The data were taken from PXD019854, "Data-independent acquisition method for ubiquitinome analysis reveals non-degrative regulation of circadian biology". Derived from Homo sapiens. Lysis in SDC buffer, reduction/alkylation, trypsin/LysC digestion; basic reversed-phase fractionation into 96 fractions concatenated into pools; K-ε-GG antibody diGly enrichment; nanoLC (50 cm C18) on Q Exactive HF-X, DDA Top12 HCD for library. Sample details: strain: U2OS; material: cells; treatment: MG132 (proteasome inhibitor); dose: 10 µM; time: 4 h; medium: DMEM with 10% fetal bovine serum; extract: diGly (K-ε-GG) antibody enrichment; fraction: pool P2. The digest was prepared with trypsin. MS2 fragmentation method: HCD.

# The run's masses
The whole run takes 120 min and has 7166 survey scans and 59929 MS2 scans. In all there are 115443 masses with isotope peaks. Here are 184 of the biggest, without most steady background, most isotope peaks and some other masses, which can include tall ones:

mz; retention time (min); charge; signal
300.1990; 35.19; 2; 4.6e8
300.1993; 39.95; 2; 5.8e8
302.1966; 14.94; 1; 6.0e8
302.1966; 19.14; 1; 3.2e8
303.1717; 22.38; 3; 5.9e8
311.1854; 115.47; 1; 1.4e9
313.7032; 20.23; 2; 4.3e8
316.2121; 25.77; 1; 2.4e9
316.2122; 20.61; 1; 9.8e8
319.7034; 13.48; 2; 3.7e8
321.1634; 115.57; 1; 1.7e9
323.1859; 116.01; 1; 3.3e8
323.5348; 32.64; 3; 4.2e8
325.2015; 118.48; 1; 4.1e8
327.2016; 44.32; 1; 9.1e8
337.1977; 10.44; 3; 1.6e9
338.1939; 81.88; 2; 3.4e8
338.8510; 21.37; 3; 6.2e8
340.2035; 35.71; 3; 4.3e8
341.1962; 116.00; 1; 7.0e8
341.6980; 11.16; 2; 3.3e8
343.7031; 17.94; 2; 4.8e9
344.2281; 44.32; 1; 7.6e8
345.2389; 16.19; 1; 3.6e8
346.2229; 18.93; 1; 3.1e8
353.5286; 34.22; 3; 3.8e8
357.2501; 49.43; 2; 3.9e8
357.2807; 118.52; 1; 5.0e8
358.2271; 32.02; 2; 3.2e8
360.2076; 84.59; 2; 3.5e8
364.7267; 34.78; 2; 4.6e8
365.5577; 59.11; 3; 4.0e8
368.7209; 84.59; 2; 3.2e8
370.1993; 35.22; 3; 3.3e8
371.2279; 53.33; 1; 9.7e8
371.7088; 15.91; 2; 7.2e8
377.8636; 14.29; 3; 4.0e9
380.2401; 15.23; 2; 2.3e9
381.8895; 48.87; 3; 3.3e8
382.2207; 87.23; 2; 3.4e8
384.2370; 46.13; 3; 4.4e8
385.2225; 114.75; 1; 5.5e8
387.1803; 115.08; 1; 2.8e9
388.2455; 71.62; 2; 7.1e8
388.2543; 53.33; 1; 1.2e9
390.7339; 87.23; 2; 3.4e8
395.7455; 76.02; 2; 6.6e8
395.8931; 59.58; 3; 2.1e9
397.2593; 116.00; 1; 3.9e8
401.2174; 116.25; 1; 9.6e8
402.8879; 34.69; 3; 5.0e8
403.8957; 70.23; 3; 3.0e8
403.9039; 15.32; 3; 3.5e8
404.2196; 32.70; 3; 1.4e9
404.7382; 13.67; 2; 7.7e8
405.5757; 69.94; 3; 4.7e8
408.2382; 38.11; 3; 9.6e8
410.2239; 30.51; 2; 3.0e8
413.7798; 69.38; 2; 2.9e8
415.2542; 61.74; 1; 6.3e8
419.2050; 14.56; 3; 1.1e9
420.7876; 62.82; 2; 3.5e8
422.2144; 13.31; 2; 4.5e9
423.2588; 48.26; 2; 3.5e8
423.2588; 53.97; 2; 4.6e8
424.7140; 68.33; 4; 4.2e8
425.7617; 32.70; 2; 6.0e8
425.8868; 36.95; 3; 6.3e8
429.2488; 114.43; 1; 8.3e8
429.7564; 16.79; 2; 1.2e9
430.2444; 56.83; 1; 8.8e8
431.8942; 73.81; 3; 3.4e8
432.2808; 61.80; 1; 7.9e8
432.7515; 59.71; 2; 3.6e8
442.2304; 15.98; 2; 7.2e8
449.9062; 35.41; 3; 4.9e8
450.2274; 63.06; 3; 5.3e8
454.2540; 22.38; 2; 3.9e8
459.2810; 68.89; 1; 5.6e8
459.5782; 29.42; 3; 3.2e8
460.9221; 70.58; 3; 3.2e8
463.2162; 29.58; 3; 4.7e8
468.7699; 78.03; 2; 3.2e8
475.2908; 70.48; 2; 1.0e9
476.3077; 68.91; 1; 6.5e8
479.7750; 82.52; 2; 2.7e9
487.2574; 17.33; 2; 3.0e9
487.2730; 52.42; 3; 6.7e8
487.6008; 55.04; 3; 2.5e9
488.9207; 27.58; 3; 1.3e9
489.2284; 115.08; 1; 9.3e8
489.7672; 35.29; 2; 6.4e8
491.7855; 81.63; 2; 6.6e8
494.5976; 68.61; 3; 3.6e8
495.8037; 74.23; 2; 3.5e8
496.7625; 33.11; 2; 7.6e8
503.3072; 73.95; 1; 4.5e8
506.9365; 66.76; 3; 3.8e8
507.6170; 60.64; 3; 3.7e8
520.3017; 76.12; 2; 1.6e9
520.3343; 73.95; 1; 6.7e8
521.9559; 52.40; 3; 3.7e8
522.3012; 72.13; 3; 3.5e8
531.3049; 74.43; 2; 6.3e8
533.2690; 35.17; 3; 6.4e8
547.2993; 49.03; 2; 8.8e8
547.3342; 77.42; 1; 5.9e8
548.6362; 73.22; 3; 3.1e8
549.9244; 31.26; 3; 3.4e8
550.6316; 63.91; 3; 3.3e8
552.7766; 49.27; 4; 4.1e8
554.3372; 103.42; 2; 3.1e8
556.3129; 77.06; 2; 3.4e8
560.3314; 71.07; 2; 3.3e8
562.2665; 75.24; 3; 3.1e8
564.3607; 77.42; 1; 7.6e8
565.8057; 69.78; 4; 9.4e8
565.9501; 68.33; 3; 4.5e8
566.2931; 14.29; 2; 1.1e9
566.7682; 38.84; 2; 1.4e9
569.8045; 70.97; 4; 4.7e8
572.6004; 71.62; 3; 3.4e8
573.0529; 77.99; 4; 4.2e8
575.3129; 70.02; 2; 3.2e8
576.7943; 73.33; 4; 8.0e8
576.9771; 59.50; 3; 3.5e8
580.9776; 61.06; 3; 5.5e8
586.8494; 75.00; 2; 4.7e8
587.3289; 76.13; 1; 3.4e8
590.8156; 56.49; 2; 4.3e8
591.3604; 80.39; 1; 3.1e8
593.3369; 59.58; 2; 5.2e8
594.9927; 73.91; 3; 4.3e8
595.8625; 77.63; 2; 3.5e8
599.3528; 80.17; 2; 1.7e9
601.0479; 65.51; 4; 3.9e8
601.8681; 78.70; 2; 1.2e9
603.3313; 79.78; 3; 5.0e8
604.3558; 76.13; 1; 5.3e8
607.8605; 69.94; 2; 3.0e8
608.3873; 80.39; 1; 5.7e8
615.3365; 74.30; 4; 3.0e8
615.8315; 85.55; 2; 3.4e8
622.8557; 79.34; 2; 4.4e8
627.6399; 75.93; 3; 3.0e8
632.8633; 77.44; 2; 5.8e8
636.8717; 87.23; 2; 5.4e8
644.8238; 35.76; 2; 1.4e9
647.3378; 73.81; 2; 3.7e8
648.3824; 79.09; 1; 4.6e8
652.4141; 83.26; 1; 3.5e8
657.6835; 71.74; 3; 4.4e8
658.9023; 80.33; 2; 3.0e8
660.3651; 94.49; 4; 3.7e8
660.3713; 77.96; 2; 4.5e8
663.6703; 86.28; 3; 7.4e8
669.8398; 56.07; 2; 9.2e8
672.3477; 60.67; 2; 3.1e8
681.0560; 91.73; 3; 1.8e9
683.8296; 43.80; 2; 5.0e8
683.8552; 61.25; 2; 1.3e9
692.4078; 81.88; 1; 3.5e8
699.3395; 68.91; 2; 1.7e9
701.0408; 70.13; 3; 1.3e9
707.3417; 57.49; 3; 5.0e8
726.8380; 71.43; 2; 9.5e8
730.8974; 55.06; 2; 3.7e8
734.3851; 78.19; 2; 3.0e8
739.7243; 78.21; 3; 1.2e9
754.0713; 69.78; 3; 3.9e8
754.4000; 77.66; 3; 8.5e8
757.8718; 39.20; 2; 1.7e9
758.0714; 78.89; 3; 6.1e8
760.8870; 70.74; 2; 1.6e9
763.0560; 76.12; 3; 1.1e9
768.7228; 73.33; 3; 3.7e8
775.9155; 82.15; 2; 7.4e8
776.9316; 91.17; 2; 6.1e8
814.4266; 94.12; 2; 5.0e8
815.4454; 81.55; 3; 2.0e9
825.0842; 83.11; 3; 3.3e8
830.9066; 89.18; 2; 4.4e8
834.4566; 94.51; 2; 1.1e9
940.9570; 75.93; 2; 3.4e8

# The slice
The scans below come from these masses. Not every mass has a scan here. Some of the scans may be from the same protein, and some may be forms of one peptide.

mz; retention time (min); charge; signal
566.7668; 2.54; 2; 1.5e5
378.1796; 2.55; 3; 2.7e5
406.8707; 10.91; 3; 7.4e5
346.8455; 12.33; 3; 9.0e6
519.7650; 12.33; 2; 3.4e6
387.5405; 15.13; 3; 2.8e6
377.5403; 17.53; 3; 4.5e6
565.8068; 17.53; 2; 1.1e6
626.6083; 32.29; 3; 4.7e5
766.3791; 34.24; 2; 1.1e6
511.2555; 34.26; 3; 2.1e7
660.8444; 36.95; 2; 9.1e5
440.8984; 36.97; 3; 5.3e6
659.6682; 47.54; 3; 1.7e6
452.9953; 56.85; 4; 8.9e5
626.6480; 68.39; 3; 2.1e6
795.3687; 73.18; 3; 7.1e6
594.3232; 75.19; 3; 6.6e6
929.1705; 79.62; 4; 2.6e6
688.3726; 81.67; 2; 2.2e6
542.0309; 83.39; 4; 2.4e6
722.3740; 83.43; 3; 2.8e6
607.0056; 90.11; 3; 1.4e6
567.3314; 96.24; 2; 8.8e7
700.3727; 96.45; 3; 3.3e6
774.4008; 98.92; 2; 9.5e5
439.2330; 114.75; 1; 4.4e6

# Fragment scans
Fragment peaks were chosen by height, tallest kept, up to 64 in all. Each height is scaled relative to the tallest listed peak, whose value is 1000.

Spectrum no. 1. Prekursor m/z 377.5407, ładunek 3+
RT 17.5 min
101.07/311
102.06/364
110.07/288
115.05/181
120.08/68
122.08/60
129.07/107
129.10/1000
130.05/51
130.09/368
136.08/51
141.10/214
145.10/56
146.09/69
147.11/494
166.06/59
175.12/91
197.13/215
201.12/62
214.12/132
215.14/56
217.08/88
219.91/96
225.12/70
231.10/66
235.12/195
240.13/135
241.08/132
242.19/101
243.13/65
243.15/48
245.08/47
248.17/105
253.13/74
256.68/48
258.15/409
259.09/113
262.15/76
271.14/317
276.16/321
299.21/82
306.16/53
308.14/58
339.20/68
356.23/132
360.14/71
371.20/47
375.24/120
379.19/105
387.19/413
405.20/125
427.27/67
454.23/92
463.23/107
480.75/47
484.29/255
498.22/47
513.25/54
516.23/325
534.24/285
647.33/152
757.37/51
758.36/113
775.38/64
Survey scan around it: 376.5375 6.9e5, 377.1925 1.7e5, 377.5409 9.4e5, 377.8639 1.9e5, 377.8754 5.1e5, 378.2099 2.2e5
Fragment ions: {"imm(Q)": 101.07, "imm(E)": 102.06, "y1-H2O": 129.10, "y1-NH3": 130.09, "y1": 147.11, "y2-H2O": 258.15, "y2": 276.16, "b2-NH3": 339.20, "b2": 356.23, "y6-H2O 2+": 379.19, "y3-H2O": 387.19, "y3": 405.20, "b3": 484.29, "y4-H2O": 516.23, "y4": 534.24, "y5": 647.33, "y6-H2O": 757.37, "y6-NH3": 758.36, "y6": 775.38}
Best candidate: LK[GG]QLEEEK 0.75; else IK[GG]QLEEEK 0.20
From: Selenoprotein S (SELENOS, Q9BQE4) (or a close relative)

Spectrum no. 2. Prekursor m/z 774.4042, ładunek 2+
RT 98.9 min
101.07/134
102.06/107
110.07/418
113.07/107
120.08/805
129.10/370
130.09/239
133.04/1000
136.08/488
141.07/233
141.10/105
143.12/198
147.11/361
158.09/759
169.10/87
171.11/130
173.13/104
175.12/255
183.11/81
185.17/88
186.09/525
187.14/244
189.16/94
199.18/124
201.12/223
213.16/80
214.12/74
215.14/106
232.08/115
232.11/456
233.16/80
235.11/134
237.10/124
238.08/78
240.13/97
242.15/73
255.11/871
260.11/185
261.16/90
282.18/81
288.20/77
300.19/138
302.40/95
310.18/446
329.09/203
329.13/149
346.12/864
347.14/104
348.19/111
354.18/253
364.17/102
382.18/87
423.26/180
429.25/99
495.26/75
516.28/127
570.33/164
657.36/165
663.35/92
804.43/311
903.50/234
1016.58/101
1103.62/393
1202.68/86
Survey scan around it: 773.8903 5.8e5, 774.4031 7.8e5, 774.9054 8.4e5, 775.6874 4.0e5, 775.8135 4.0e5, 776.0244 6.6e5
Fragment ions: {"imm(F)": 120.08, "y1-H2O": 129.10, "y1-NH3": 130.09, "imm(C(cam))": 133.04, "imm(Y)": 136.08, "y1": 147.11, "a2": 158.09, "internal SL-CO": 173.13, "internal SL-H2O": 183.11, "internal LV-CO": 185.17, "b2": 186.09, "internal SL": 201.12, "internal LV": 213.16, "internal AC[Carbamidomethyl]": 232.08, "internal C[Carbamidomethyl]V-CO": 232.11, "internal FL-CO": 233.16, "internal FS": 235.11, "internal C[Carbamidomethyl]V": 260.11, "internal FL": 261.16, "internal VSL-H2O": 282.18, "internal VSL": 300.19, "y2": 310.18, "b3-NH3": 329.09, "b3": 346.12, "internal SFL": 348.19, "internal FSF-H2O": 364.17, "internal FSF": 382.18, "y3": 423.26, "internal FSFL": 495.26, "y4": 570.33, "y5": 657.36, "y6": 804.43, "y7": 903.50, "y8": 1016.58, "y9": 1103.62, "y10": 1202.68}
Best candidate: NAC[Carbamidomethyl]VSLVFSFLYK 0.99
From: AP-1 complex subunit mu-1 (AP1M1, Q9BXS5)

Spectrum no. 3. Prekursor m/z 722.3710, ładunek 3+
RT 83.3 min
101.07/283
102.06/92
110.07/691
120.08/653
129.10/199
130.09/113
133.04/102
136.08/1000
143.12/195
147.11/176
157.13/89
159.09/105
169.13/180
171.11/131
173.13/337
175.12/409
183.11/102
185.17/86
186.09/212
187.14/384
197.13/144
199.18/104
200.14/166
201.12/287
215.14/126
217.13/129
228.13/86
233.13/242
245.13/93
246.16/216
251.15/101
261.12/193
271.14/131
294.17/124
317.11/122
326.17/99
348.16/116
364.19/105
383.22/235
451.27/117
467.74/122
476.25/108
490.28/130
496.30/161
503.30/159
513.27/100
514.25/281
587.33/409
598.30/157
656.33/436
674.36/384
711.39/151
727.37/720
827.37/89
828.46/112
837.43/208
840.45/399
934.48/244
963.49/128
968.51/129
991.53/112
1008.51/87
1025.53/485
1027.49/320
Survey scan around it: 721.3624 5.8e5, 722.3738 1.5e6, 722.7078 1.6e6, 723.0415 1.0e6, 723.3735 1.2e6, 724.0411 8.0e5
Fragment ions: {"imm(Q)": 101.07, "imm(H)": 110.07, "imm(C(cam))": 133.04, "internal IG-CO": 143.12, "internal IG": 171.11, "a2": 173.13, "y1": 175.12, "b2-H2O": 183.11, "internal GQ": 186.09, "b2": 201.12, "b4-H2O 2+": 217.13, "y2": 246.16, "internal LH": 251.15, "internal SND": 317.11, "y6 2+": 364.19, "y3": 383.22, "b4": 451.27, "y8-NH3 2+": 476.25, "y4": 496.30, "y9 2+": 513.27, "b9 2+": 514.25, "b5": 598.30, "y5": 656.33, "b6": 711.39, "y6": 727.37, "y7": 840.45, "b9-CH4SO": 963.49, "y8": 968.51, "y9-NH3": 1008.51, "y9": 1025.53, "b9": 1027.49}
Best candidate: SLLHM[Oxidation]ISNDIGQLAC[Carbamidomethyl]LHAR 0.99
From: 4'-phosphopantetheine phosphatase (PANK4, Q9NVE7)

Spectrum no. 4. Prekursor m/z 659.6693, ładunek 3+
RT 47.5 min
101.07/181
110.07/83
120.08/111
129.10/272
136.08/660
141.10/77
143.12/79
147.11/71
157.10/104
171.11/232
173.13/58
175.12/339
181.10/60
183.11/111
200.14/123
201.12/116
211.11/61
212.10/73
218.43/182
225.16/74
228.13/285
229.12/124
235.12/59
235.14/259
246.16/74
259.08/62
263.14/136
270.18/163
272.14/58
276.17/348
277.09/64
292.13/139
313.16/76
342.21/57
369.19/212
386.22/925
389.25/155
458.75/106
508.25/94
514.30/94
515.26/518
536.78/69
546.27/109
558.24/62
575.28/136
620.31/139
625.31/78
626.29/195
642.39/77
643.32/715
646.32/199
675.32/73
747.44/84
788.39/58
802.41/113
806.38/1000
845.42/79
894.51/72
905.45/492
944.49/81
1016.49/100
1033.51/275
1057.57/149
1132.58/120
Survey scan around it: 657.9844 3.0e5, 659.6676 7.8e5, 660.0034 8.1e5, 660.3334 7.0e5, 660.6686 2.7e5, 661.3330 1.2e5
Fragment ions: {"imm(Q)": 101.07, "internal GV-CO": 129.10, "imm(Y)": 136.08, "a2": 143.12, "internal GV": 157.10, "b2": 171.11, "y1": 175.12, "internal VQ-CO": 200.14, "internal VE-CO": 201.12, "internal VE-H2O": 211.11, "internal PN": 212.10, "internal VQ": 228.13, "internal VE": 229.12, "internal VY-CO": 235.14, "internal EM[Oxidation]-H2O": 259.08, "internal VY": 263.14, "b3": 270.18, "y2-NH3": 272.14, "internal EM[Oxidation]": 277.09, "internal YQ": 292.13, "y5-H2O 2+": 313.16, "internal K[GG]V": 342.21, "y3-NH3": 369.19, "y3": 386.22, "y8-H2O 2+": 508.25, "y4": 515.26, "b9 2+": 536.78, "b5": 546.27, "y5-H2O": 625.31, "y5-NH3": 626.29, "y5": 643.32, "y6": 806.38, "b7": 845.42, "y7": 905.45, "b8": 944.49, "y8-NH3": 1016.49, "y8": 1033.51, "y9": 1132.58}
Best candidate: LGVEM[Oxidation]GK[GG]VQVYQEPNR 0.99
From: Phosphoribosyl pyrophosphate synthase-associated protein 2 (PRPSAP2, O60256)

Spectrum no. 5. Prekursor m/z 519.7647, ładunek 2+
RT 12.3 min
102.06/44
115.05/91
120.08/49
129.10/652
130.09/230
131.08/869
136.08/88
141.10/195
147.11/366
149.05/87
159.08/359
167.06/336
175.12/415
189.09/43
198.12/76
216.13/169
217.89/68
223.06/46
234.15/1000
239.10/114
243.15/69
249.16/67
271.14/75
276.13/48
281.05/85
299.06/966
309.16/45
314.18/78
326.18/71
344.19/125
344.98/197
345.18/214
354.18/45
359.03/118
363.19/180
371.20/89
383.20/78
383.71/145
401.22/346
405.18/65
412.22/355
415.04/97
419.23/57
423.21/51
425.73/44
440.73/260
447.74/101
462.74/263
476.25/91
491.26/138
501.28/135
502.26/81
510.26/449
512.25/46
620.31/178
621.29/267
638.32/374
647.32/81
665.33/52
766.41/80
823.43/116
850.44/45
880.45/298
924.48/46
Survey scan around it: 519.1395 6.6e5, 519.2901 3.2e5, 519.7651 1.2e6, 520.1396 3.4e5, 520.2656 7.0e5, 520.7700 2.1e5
Fragment ions: {"imm(E)": 102.06, "imm(F)": 120.08, "y1-H2O": 129.10, "y1-NH3": 130.09, "a2": 131.08, "y1": 147.11, "b2": 159.08, "y2-H2O": 216.13, "y2": 234.15, "internal QF": 276.13, "internal AK[GG]": 314.18, "y3-H2O": 345.18, "y3": 363.19, "internal K[GG]Q": 371.20, "b3-H2O": 383.20, "b3": 401.22, "internal QFE": 405.18, "y6 2+": 440.73, "y7 2+": 476.25, "y4": 510.26, "b4-NH3": 512.25, "y5-H2O": 620.31, "y5-NH3": 621.29, "y5": 638.32, "internal K[GG]QFE": 647.32, "y6": 880.45}
Best candidate: SAK[GG]QFESK 0.99
From: E3 ubiquitin-protein ligase makorin-1 (MKRN1, Q9UHC7)

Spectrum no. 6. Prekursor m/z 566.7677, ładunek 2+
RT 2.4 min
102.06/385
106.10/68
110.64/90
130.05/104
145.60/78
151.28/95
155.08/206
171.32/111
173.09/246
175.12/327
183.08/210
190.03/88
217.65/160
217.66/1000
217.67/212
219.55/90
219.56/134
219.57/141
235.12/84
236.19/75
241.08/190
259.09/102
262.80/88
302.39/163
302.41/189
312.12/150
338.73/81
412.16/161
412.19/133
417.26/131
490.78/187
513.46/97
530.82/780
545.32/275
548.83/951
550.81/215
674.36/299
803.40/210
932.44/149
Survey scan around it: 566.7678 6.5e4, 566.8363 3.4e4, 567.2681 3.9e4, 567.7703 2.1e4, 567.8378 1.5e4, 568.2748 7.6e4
Fragment ions: {"a1": 102.06, "a2": 173.09, "y1": 175.12, "b2-H2O": 183.08, "b3-H2O": 312.12, "y2": 417.26, "y3": 545.32, "y4": 674.36, "y5": 803.40, "y6": 932.44}
Best candidate: EAEEEQK[GG]R 0.99
From: E3 ubiquitin-protein ligase RNF216 (RNF216, Q9NWF9)

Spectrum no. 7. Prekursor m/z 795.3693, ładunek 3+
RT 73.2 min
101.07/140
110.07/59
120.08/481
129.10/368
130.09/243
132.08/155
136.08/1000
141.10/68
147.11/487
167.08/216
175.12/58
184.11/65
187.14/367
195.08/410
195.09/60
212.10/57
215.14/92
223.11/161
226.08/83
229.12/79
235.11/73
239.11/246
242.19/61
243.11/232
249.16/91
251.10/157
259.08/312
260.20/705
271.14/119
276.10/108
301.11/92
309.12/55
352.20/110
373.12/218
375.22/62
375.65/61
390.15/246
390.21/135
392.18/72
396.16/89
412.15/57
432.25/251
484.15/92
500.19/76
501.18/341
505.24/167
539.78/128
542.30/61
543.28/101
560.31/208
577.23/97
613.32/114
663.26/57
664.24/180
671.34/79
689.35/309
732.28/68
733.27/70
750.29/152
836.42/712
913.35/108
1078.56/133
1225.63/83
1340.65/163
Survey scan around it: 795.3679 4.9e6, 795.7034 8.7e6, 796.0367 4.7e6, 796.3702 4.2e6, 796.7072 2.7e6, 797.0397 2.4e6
Fragment ions: {"a1": 101.07, "imm(F)": 120.08, "y1-H2O": 129.10, "y1-NH3": 130.09, "imm(Y)": 136.08, "y1": 147.11, "b2-CH4SO": 212.10, "internal YS-CO": 223.11, "internal ID": 229.12, "y2-H2O": 242.19, "internal NQ": 243.11, "internal YS": 251.10, "b2-NH3": 259.08, "y2": 260.20, "b2": 276.10, "internal QGD": 301.11, "b3-NH3": 373.12, "y3": 375.22, "b3": 390.15, "internal FK[GG]": 390.21, "internal YID": 392.18, "y4": 432.25, "b4-H2O": 500.19, "b4-NH3": 501.18, "internal DFK[GG]": 505.24, "y8 2+": 539.78, "y5-H2O": 542.30, "y5-NH3": 543.28, "y5": 560.31, "y9 2+": 613.32, "b5-H2O": 663.26, "b5-NH3": 664.24, "y6-H2O": 671.34, "y6": 689.35, "b6-H2O": 750.29, "y7": 836.42, "b7-H2O": 913.35, "y8": 1078.56, "y9": 1225.63, "y10": 1340.65}
Best candidate: QM[Oxidation]NQYSYIDFK[GG]FEQGDIK 0.99
From: E3 ubiquitin-protein ligase RNF216 (RNF216, Q9NWF9)

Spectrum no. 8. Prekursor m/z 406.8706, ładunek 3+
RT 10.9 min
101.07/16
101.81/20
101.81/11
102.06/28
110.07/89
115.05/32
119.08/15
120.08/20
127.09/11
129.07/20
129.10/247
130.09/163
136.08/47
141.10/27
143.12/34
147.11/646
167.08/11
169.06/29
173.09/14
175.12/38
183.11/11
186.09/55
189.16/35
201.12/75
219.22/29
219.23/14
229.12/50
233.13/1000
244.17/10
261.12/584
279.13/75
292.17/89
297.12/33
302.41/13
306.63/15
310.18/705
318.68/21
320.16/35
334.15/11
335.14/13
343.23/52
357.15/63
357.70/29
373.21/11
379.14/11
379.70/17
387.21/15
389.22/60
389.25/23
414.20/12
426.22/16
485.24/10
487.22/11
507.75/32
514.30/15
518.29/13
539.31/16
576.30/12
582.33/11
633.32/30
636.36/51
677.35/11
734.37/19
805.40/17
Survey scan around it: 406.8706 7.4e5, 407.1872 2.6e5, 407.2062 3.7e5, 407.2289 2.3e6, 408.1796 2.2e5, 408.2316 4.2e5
Fragment ions: {"imm(Q)": 101.07, "imm(E)": 102.06, "y1-H2O": 129.10, "y1-NH3": 130.09, "y1": 147.11, "a2": 201.12, "b2": 229.12, "y2": 389.25, "b4": 414.20, "b5": 485.24, "internal DEK[GG]": 487.22, "y3": 518.29, "y4": 633.32, "y5": 734.37, "y6": 805.40}
Best candidate: VEGQATDEK[GG]K 0.99
From: SWI/SNF complex subunit SMARCC2 (SMARCC2, Q8TAQ2)

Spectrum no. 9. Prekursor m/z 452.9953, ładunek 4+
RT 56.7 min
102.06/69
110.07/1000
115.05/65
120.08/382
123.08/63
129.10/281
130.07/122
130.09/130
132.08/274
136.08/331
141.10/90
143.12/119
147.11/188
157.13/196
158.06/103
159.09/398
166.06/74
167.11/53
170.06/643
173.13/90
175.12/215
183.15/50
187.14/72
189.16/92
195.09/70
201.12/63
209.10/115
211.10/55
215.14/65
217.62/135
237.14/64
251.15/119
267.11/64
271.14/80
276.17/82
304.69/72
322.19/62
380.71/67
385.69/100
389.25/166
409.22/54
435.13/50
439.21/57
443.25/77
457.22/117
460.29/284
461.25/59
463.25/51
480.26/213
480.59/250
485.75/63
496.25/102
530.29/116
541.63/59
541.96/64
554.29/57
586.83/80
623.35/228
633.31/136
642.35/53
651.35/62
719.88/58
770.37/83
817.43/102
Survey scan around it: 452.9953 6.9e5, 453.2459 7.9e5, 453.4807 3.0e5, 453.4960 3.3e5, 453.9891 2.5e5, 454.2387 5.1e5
Fragment ions: {"imm(E)": 102.06, "imm(H)": 110.07, "imm(Y)": 136.08, "imm(W)": 159.09, "y1": 175.12, "internal IT-CO": 187.14, "internal GH": 195.09, "internal IT": 215.14, "internal LH": 251.15, "internal HE": 267.11, "y2": 276.17, "internal ALH": 322.19, "y6 2+": 380.71, "y3": 389.25, "y7 2+": 409.22, "y4": 460.29, "y11 3+": 480.26, "y11 3+ 13C": 480.59, "y8 2+": 530.29, "y13 3+": 541.63, "y13 3+ 13C": 541.96, "y9 2+": 586.83, "y5": 623.35, "y10-H2O 2+": 642.35, "y10 2+": 651.35, "y11 2+": 719.88, "y7": 817.43}
Best candidate: WALHELK[GG]GHYAITR 0.99
From: E3 ubiquitin-protein ligase RNF216 (RNF216, Q9NWF9)

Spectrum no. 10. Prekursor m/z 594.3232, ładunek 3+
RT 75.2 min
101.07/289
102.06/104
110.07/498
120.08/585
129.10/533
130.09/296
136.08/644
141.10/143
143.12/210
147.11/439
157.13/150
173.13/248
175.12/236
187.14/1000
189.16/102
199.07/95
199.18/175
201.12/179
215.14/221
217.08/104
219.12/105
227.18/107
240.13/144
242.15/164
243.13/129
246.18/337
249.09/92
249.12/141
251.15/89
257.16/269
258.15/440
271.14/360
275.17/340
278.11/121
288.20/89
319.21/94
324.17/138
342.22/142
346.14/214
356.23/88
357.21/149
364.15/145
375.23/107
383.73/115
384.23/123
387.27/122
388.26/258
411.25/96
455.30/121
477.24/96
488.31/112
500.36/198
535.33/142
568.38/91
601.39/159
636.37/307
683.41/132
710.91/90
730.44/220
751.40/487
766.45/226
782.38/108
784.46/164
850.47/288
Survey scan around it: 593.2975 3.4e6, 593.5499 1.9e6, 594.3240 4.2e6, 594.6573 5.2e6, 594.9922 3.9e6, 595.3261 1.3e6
Fragment ions: {"imm(Q)": 101.07, "imm(F)": 120.08, "y1-H2O": 129.10, "y1-NH3": 130.09, "y1": 147.11, "y2-H2O": 257.16, "y2-NH3": 258.15, "y2": 275.17, "b2": 342.22, "internal DTF-H2O": 346.14, "internal DTF": 364.15, "b6-H2O 2+": 383.73, "y3": 388.26, "b3": 455.30, "internal DTFL": 477.24, "y4": 535.33, "b4": 568.38, "y5": 636.37, "b5": 683.41, "y6": 751.40, "b6-H2O": 766.45, "b6": 784.46, "y7": 850.47}
Best candidate: VK[GG]LLDTM[Oxidation]VDTFLQK 0.99
From: Polyamine-modulated factor 1 (PMF1, Q6P1K2)

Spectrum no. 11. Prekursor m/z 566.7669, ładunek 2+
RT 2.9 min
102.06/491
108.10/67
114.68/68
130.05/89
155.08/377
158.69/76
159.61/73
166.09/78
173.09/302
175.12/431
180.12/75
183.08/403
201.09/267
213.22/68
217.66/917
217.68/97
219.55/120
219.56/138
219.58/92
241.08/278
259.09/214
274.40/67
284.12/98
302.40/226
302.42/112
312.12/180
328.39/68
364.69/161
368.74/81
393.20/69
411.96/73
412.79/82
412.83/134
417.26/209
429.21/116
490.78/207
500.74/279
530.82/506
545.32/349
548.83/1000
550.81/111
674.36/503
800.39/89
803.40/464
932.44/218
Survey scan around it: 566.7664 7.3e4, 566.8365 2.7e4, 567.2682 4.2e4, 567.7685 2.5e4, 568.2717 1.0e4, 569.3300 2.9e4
The same precursor as scan 6. Shared peaks include scan 6's y1, y2, y3, y4, y5 and y6.
Fragment ions: {"a1": 102.06, "a2": 173.09, "y1": 175.12, "b2-H2O": 183.08, "b2": 201.09, "b3-H2O": 312.12, "y5-H2O 2+": 393.20, "y2": 417.26, "y3": 545.32, "y4": 674.36, "y5": 803.40, "y6": 932.44}
Best candidate: EAEEEQK[GG]R 0.99
From: E3 ubiquitin-protein ligase RNF216 (RNF216, Q9NWF9)

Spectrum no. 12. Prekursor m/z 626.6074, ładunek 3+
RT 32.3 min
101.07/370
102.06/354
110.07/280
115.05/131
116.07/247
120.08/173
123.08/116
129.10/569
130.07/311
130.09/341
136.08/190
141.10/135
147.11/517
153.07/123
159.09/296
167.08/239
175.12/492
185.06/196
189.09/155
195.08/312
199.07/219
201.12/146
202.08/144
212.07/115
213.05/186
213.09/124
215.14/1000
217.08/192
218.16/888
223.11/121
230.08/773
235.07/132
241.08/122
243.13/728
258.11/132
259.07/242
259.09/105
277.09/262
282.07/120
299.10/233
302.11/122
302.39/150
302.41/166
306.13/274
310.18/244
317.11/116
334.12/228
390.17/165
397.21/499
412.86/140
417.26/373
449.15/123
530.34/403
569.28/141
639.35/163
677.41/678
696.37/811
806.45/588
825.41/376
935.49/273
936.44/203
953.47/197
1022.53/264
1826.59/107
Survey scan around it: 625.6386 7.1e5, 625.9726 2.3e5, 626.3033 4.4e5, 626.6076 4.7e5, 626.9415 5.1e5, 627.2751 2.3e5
Fragment ions: {"imm(Q)": 101.07, "imm(E)": 102.06, "y1-H2O": 129.10, "y1-NH3": 130.09, "imm(Y)": 136.08, "y1": 147.11, "imm(W)": 159.09, "a2": 215.14, "b2": 243.13, "y2": 310.18, "b3": 390.17, "y3": 397.21, "internal M[Oxidation]WD": 449.15, "y4": 639.35, "y5": 696.37, "y6": 825.41, "y7-NH3": 936.44, "y7": 953.47}
Best candidate: IEM[Oxidation]WDSM[Oxidation]QEGK[GG]SYK 0.99
From: Selenoprotein S (SELENOS, Q9BQE4)

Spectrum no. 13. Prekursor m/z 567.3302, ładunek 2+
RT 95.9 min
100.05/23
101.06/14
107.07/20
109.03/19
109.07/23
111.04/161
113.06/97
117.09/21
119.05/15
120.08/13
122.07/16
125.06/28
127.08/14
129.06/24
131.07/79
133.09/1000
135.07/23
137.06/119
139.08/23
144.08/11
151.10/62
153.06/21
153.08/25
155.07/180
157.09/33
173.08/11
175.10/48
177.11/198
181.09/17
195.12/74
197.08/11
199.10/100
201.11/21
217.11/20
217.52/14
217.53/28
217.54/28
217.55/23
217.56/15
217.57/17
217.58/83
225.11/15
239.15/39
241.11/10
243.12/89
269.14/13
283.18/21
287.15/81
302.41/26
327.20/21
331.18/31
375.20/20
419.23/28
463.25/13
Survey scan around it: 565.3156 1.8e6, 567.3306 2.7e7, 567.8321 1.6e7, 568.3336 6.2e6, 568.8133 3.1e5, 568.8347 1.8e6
Fragment ions: -
Best candidate: unassigned

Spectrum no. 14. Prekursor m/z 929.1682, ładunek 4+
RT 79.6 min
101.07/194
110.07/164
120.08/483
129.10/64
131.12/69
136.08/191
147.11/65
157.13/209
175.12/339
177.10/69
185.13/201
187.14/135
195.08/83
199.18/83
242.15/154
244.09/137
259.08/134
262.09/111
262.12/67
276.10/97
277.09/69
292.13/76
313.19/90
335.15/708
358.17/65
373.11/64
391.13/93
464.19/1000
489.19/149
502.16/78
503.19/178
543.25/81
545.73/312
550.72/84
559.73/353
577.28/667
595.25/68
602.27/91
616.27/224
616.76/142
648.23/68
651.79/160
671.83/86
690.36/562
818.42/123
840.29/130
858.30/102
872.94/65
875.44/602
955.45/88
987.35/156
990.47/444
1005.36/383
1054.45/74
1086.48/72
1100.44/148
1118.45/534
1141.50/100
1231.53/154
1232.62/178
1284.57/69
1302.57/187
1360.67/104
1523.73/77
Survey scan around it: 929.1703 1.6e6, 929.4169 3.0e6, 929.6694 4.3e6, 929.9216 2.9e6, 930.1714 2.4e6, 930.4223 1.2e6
Fragment ions: {"imm(Q)": 101.07, "imm(H)": 110.07, "imm(F)": 120.08, "imm(Y)": 136.08, "internal LA-CO": 157.13, "y1": 175.12, "internal LA": 185.13, "internal LQ": 242.15, "internal NE": 244.09, "b2-H2O": 259.08, "internal M[Oxidation]N": 262.09, "internal QM[Oxidation]": 276.10, "b2": 277.09, "internal QY": 292.13, "internal ALQ": 313.19, "y2": 335.15, "internal K[GG]D": 358.17, "internal M[Oxidation]NE": 391.13, "y3": 464.19, "b8 2+": 503.19, "internal QK[GG]DG": 543.25, "b9-H2O 2+": 550.72, "b9 2+": 559.73, "y4": 577.28, "b10 2+": 616.27, "b11 2+": 651.79, "y10-H2O 2+": 671.83, "y5": 690.36, "y6": 818.42, "b7-H2O": 840.29, "b7": 858.30, "y7": 875.44, "b8-H2O": 987.35, "y8": 990.47, "b8": 1005.36, "b9-CH4SO": 1054.45, "b9-H2O": 1100.44, "b9": 1118.45, "y17-NH3 2+": 1141.50, "b10": 1231.53, "b11-H2O": 1284.57, "b11": 1302.57, "y10": 1360.67, "y11": 1523.73}
Best candidate: EM[Oxidation]AEHEDFLLALQM[Oxidation]NEEQYQK[GG]DGQLIEC[Carbamidomethyl]R 0.99
From: E3 ubiquitin-protein ligase RNF216 (RNF216, Q9NWF9)

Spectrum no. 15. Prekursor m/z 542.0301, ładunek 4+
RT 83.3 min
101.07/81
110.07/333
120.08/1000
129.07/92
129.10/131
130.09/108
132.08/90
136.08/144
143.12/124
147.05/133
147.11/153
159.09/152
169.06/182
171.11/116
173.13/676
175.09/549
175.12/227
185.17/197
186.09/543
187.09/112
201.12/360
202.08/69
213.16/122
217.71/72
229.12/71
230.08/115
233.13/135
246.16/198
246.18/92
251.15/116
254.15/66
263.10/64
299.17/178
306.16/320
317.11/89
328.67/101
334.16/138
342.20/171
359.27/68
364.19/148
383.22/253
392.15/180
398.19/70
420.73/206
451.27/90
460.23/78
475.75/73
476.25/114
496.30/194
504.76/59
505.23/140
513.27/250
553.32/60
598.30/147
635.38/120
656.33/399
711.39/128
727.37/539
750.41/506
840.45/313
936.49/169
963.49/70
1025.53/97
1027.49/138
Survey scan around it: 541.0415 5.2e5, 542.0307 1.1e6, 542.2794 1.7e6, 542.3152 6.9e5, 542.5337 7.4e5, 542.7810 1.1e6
The same neutral mass as scan 3, in a different charge state and at about the same time. Recurring here: scan 3's y3, y4, y5, y6, y6 2+, y7, y9 and y9 2+.
Fragment ions: {"imm(Q)": 101.07, "imm(H)": 110.07, "internal IG-CO": 143.12, "internal IG": 171.11, "a2": 173.13, "y1": 175.12, "internal GQ": 186.09, "b2": 201.12, "internal SN": 202.08, "internal DI": 229.12, "internal ND": 230.08, "y2": 246.16, "internal LH": 251.15, "internal IGQ": 299.17, "internal SND": 317.11, "y5 2+": 328.67, "y6 2+": 364.19, "y3": 383.22, "internal LHM[Oxidation]": 398.19, "y7 2+": 420.73, "b4": 451.27, "y8-NH3 2+": 476.25, "y4": 496.30, "y9-NH3 2+": 504.76, "y9 2+": 513.27, "b5": 598.30, "y5": 656.33, "b6": 711.39, "y6": 727.37, "y7": 840.45, "b9-CH4SO": 963.49, "y9": 1025.53, "b9": 1027.49}
Best candidate: SLLHM[Oxidation]ISNDIGQLAC[Carbamidomethyl]LHAR 0.99
From: 4'-phosphopantetheine phosphatase (PANK4, Q9NVE7)

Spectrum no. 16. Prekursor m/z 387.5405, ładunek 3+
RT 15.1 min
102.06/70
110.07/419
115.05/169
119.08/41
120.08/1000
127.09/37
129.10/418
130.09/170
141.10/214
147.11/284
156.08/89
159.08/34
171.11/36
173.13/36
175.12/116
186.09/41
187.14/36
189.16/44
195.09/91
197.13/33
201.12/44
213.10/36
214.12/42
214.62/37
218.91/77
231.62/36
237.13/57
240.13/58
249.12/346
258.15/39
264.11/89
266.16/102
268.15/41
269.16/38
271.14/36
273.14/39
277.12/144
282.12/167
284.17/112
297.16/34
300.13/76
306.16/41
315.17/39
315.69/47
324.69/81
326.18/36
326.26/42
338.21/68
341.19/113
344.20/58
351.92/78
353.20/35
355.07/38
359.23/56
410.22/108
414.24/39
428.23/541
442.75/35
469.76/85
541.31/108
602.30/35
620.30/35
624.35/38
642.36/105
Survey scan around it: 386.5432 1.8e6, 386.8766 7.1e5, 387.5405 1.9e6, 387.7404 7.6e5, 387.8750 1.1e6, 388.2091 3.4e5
Fragment ions: {"imm(E)": 102.06, "imm(H)": 110.07, "imm(F)": 120.08, "y1-H2O": 129.10, "y1-NH3": 130.09, "y1": 147.11, "internal IS-CO": 173.13, "internal GH": 195.09, "internal IS": 201.12, "y4 2+": 214.62, "internal ISG-H2O": 240.13, "a2": 249.12, "internal ISG": 258.15, "internal SGH-H2O": 264.11, "y2-H2O": 266.16, "b2": 277.12, "internal SGH": 282.12, "y2": 284.17, "internal K[GG]T-H2O": 326.18, "y3": 341.19, "internal K[GG]T": 344.20, "y4-H2O": 410.22, "y4": 428.23, "y7 2+": 442.75, "y5": 541.31, "b4-H2O": 602.30, "b4": 620.30, "y6-H2O": 624.35, "y6": 642.36}
Best candidate: FEK[GG]TISGHK 0.99
From: WD repeat-containing protein 5 (WDR5, P61964)

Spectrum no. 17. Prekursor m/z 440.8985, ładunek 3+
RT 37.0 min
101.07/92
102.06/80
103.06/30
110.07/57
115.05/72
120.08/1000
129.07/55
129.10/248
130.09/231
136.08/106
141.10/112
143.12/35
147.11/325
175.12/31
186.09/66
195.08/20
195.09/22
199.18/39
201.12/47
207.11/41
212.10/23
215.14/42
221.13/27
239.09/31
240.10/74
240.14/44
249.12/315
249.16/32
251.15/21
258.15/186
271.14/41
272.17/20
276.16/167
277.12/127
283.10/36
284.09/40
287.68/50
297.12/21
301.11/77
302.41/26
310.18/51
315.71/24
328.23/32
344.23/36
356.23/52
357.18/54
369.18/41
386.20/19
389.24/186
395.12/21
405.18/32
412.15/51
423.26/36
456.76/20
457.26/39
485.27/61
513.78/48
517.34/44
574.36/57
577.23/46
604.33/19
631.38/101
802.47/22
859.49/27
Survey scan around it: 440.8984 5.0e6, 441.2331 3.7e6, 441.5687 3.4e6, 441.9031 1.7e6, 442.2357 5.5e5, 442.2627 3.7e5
Fragment ions: {"imm(Q)": 101.07, "imm(E)": 102.06, "imm(F)": 120.08, "y1-H2O": 129.10, "y1-NH3": 130.09, "y1": 147.11, "a2": 249.12, "y2-H2O": 258.15, "y2": 276.16, "b2": 277.12, "internal QGD": 301.11, "internal IK[GG]-CO": 328.23, "internal IK[GG]": 356.23, "y3": 389.24, "b3": 405.18, "internal K[GG]IE": 485.27, "y8-H2O 2+": 513.78, "b5": 577.23, "y4": 631.38, "y6": 859.49}
Best candidate: FEQGDIK[GG]IEK 0.99
From: E3 ubiquitin-protein ligase RNF216 (RNF216, Q9NWF9)

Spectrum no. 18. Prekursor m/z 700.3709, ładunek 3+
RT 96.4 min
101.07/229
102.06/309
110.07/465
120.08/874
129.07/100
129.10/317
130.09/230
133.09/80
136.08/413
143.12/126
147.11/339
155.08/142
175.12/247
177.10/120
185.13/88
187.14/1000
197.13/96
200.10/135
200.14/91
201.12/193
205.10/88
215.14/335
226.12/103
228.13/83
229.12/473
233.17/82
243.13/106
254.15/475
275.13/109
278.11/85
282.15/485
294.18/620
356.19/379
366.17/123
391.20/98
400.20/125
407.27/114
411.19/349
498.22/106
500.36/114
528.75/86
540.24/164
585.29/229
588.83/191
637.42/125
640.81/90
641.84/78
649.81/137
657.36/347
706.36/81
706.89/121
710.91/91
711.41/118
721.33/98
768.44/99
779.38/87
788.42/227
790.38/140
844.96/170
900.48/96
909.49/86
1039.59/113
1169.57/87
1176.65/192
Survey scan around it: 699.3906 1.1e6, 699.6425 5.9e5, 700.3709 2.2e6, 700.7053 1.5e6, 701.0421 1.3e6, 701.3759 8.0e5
Fragment ions: {"imm(Q)": 101.07, "imm(E)": 102.06, "imm(H)": 110.07, "imm(F)": 120.08, "y1-H2O": 129.10, "y1-NH3": 130.09, "imm(Y)": 136.08, "y1": 147.11, "a2": 155.08, "internal NL-CO": 200.14, "internal VE-CO": 201.12, "internal EI-CO": 215.14, "internal NL": 228.13, "internal VE": 229.12, "internal EI": 243.13, "a3": 254.15, "internal HH": 275.13, "internal YN": 278.11, "b3": 282.15, "y2": 294.18, "internal IYN": 391.20, "internal YVH": 400.20, "y3": 407.27, "b4": 411.19, "y9 2+": 588.83, "y10 2+": 657.36, "y11 2+": 706.89, "y12 2+": 788.42, "b13 2+": 790.38, "y13 2+": 844.96, "y14-H2O 2+": 900.48, "y14 2+": 909.49, "y8": 1039.59, "y9": 1176.65}
Best candidate: [Gln->pyro-Glu]-QAVEIYVHHEIYNLIFK 0.99
From: Ankyrin repeat domain-containing protein 27 (ANKRD27, Q96NW4)

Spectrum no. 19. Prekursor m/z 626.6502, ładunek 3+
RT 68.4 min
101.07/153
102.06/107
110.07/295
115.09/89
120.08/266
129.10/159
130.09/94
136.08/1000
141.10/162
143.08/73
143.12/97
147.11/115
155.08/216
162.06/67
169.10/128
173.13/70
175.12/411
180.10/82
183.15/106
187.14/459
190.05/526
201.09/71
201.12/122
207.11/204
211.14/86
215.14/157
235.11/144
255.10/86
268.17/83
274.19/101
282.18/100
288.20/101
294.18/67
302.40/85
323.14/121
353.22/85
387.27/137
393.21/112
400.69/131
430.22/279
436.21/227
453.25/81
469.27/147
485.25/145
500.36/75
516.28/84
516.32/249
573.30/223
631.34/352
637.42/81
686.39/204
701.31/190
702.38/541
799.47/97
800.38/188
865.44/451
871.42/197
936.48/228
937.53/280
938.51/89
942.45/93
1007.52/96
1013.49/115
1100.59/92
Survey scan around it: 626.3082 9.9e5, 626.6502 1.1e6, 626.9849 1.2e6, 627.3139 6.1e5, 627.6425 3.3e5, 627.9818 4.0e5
Fragment ions: {"imm(E)": 102.06, "internal AA-CO": 115.09, "imm(Y)": 136.08, "internal AA": 143.08, "y1": 175.12, "internal AE": 201.09, "internal AY-CO": 207.11, "internal AY": 235.11, "y2": 274.19, "y3": 387.27, "b6 2+": 400.69, "b7 2+": 436.21, "y4": 516.32, "y5": 631.34, "b5": 701.31, "y6": 702.38, "b6": 800.38, "y7": 865.44, "b7": 871.42, "y8": 936.48, "b8": 942.45, "y9": 1007.52, "b9": 1013.49}
Best candidate: K[GG]AEEEVAAAYADELVR 0.99
From: E3 ubiquitin-protein ligase RNF216 (RNF216, Q9NWF9)

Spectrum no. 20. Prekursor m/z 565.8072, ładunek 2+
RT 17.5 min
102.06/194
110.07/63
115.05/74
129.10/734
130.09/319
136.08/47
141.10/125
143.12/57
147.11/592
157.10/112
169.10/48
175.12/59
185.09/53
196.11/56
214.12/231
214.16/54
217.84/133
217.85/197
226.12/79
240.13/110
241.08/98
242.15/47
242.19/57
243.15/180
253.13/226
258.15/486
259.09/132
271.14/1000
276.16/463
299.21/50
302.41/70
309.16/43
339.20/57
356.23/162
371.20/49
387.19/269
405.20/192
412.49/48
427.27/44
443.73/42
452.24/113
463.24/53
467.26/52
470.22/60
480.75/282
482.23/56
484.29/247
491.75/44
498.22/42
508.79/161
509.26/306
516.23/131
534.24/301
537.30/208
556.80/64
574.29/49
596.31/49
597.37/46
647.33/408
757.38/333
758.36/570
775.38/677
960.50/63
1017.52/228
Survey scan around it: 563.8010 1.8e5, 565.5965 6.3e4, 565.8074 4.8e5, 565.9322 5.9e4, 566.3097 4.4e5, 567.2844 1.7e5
Fragment ions: {"imm(E)": 102.06, "y1-H2O": 129.10, "y1-NH3": 130.09, "y1": 147.11, "internal QL-CO": 214.16, "internal EE-H2O": 241.08, "internal QL": 242.15, "y2-H2O": 258.15, "internal EE": 259.09, "y2": 276.16, "b2-NH3": 339.20, "b2": 356.23, "internal QLE": 371.20, "y3-H2O": 387.19, "y3": 405.20, "b3-NH3": 467.26, "b3": 484.29, "y7 2+": 509.26, "y4-H2O": 516.23, "y4": 534.24, "prec-H2O 2+": 556.80, "b4": 597.37, "y5": 647.33, "y6-H2O": 757.38, "y6-NH3": 758.36, "y6": 775.38, "y7": 1017.52}
Best candidate: LK[GG]QLEEEK 0.75; else IK[GG]QLEEEK 0.20
From: Selenoprotein S (SELENOS, Q9BQE4) (or a close relative)

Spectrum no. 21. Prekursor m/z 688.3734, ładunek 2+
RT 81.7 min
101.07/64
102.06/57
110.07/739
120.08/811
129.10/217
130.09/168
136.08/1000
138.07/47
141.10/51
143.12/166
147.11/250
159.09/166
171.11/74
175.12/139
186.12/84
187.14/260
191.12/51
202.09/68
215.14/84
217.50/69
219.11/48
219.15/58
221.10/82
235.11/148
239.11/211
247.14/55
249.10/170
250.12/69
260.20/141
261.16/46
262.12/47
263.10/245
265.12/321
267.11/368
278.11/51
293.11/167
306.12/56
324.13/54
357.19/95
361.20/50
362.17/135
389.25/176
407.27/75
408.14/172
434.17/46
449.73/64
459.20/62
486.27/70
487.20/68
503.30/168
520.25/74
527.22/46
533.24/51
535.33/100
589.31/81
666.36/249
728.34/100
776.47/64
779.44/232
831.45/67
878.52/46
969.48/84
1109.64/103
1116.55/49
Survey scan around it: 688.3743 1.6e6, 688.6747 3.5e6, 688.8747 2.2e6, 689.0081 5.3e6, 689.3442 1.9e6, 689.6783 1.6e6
Fragment ions: {"imm(E)": 102.06, "imm(H)": 110.07, "imm(F)": 120.08, "y1-H2O": 129.10, "y1-NH3": 130.09, "imm(Y)": 136.08, "internal LG-CO": 143.12, "y1": 147.11, "internal LG": 171.11, "internal AF-CO": 191.12, "internal AF": 219.11, "a2": 239.11, "b2-H2O": 249.10, "y2": 260.20, "b2": 267.11, "b3-H2O": 306.12, "b3": 324.13, "y3": 407.27, "b9 2+": 449.73, "a4": 459.20, "b4": 487.20, "y5": 535.33, "b7": 728.34, "y8": 776.47, "b10": 969.48, "y11": 1109.64, "b11": 1116.55}
Best candidate: HEGYLGAIGAFLK 0.99
From: 4'-phosphopantetheine phosphatase (PANK4, Q9NVE7)

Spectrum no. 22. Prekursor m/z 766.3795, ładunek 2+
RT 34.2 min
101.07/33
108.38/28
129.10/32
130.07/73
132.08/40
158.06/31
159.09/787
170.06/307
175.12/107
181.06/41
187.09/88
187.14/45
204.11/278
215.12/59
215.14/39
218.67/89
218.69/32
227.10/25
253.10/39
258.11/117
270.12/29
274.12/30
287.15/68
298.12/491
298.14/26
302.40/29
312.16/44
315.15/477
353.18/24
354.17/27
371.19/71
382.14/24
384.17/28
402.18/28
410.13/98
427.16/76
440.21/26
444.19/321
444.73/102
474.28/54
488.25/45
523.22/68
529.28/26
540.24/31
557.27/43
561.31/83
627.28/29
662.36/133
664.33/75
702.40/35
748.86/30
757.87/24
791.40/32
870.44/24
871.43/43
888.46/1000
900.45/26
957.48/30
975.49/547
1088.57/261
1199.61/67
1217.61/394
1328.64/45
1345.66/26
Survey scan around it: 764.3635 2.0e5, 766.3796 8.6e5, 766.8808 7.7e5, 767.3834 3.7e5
Fragment ions: {"imm(Q)": 101.07, "imm(W)": 159.09, "y1": 175.12, "internal PE": 227.10, "internal QE": 258.11, "a2": 287.15, "b2-NH3": 298.12, "b2": 315.15, "internal QEL-H2O": 353.18, "internal QEL": 371.19, "b3-NH3": 427.16, "b3": 444.19, "y7 2+": 444.73, "y3": 474.28, "y8 2+": 488.25, "a4": 529.28, "b4-NH3": 540.24, "b4": 557.27, "y4": 561.31, "b5-NH3": 627.28, "y5": 662.36, "y11-H2O 2+": 664.33, "prec-NH3 2+": 757.87, "y6": 791.40, "y7-H2O": 870.44, "y7-NH3": 871.43, "y7": 888.46, "y8-H2O": 957.48, "y8": 975.49, "y9": 1088.57, "y10-H2O": 1199.61, "y10": 1217.61, "y11-NH3": 1328.64, "y11": 1345.66}
Best candidate: WQELSPETSGK[GG]R 0.99
From: E3 ubiquitin-protein ligase RNF216 (RNF216, Q9NWF9)

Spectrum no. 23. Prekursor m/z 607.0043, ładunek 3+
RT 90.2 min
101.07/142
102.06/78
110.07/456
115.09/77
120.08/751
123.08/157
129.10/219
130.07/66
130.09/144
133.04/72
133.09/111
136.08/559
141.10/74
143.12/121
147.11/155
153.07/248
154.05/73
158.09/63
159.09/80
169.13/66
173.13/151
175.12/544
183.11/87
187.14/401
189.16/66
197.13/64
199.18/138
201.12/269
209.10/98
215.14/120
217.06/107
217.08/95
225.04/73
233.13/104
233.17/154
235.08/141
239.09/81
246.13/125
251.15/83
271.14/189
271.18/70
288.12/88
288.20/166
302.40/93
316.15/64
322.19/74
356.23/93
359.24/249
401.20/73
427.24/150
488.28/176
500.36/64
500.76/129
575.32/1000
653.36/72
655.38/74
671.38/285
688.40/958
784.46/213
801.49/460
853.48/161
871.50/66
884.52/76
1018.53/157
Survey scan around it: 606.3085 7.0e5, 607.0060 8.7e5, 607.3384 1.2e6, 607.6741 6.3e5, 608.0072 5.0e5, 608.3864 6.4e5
Fragment ions: {"imm(E)": 102.06, "y1-NH3": 158.09, "internal TV-CO": 173.13, "y1": 175.12, "internal TV-H2O": 183.11, "internal TV": 201.12, "internal SM[Oxidation]-H2O": 217.06, "internal SE": 217.08, "internal SM[Oxidation]": 235.08, "y2-NH3": 271.18, "internal SEA": 288.12, "y2": 288.20, "internal TVD": 316.15, "b2": 356.23, "y3": 359.24, "internal LSEA": 401.20, "b7-H2O 2+": 427.24, "y4": 488.28, "b8-H2O 2+": 500.76, "y5": 575.32, "b5-H2O": 653.36, "b5": 671.38, "y6": 688.40, "b6": 784.46, "y7": 801.49, "b7": 871.50, "y8-CH4SO": 884.52, "b8": 1018.53}
Best candidate: IK[GG]TVDISM[Oxidation]ILSEAIR 0.99
From: Phosphoribosyl pyrophosphate synthase-associated protein 2 (PRPSAP2, O60256)

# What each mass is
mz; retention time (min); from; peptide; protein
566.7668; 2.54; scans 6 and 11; EAEEEQK[GG]R; RNF216
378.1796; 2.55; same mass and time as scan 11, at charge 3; EAEEEQK[GG]R; RNF216
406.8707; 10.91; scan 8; VEGQATDEK[GG]K; SMARCC2
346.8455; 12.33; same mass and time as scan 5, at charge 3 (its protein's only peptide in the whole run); SAK[GG]QFESK; MKRN1 (rests on one peptide)
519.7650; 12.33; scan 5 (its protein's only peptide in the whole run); SAK[GG]QFESK; MKRN1 (rests on one peptide)
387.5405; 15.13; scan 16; FEK[GG]TISGHK; WDR5
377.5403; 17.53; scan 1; LK[GG]QLEEEK (I or L uncertain); SELENOS (or a close relative)
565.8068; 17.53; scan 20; LK[GG]QLEEEK (I or L uncertain); SELENOS (or a close relative)
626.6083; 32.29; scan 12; IEM[Oxidation]WDSM[Oxidation]QEGK[GG]SYK; SELENOS
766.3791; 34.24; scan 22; WQELSPETSGK[GG]R; RNF216
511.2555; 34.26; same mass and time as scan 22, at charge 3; WQELSPETSGK[GG]R; RNF216
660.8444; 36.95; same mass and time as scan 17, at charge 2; FEQGDIK[GG]IEK; RNF216
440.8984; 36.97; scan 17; FEQGDIK[GG]IEK; RNF216
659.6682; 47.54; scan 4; LGVEM[Oxidation]GK[GG]VQVYQEPNR; PRPSAP2
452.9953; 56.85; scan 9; WALHELK[GG]GHYAITR; RNF216
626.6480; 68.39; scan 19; K[GG]AEEEVAAAYADELVR; RNF216
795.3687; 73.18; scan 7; QM[Oxidation]NQYSYIDFK[GG]FEQGDIK; RNF216
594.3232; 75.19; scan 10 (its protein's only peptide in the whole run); VK[GG]LLDTM[Oxidation]VDTFLQK; PMF1 (rests on one peptide)
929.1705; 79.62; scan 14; EM[Oxidation]AEHEDFLLALQM[Oxidation]NEEQYQK[GG]DGQLIEC[Carbamidomethyl]R; RNF216
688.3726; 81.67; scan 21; HEGYLGAIGAFLK; PANK4
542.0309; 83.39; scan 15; SLLHM[Oxidation]ISNDIGQLAC[Carbamidomethyl]LHAR; PANK4
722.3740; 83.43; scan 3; SLLHM[Oxidation]ISNDIGQLAC[Carbamidomethyl]LHAR; PANK4
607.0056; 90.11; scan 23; IK[GG]TVDISM[Oxidation]ILSEAIR; PRPSAP2
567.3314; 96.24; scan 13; no label; -
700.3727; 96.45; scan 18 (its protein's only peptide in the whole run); [Gln->pyro-Glu]-QAVEIYVHHEIYNLIFK; ANKRD27 (rests on one peptide)
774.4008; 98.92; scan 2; NAC[Carbamidomethyl]VSLVFSFLYK; AP1M1
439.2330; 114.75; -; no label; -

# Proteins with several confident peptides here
- Scans 1, 12 and 20: 2 peptides of Selenoprotein S (SELENOS, Q9BQE4). These scans cover residues 104-111 and 116-129 of its 189 residues. 1 of the peptides could also come from a close relative.
- Scans 3, 15 and 21: 2 peptides of 4'-phosphopantetheine phosphatase (PANK4, Q9NVE7). These scans cover residues 294-312 and 355-367 of its 773 residues.
- Scans 4 and 23: 2 peptides of Phosphoribosyl pyrophosphate synthase-associated protein 2 (PRPSAP2, O60256). These scans cover residues 42-57 and 336-350 of its 369 residues.
- Scans 6, 7, 9, 11, 14, 17, 19 and 22: 7 peptides of E3 ubiquitin-protein ligase RNF216 (RNF216, Q9NWF9). These scans cover residues 392-405, 415-426, 431-451, 488-516, 589-604 and 750-757 of its 866 residues.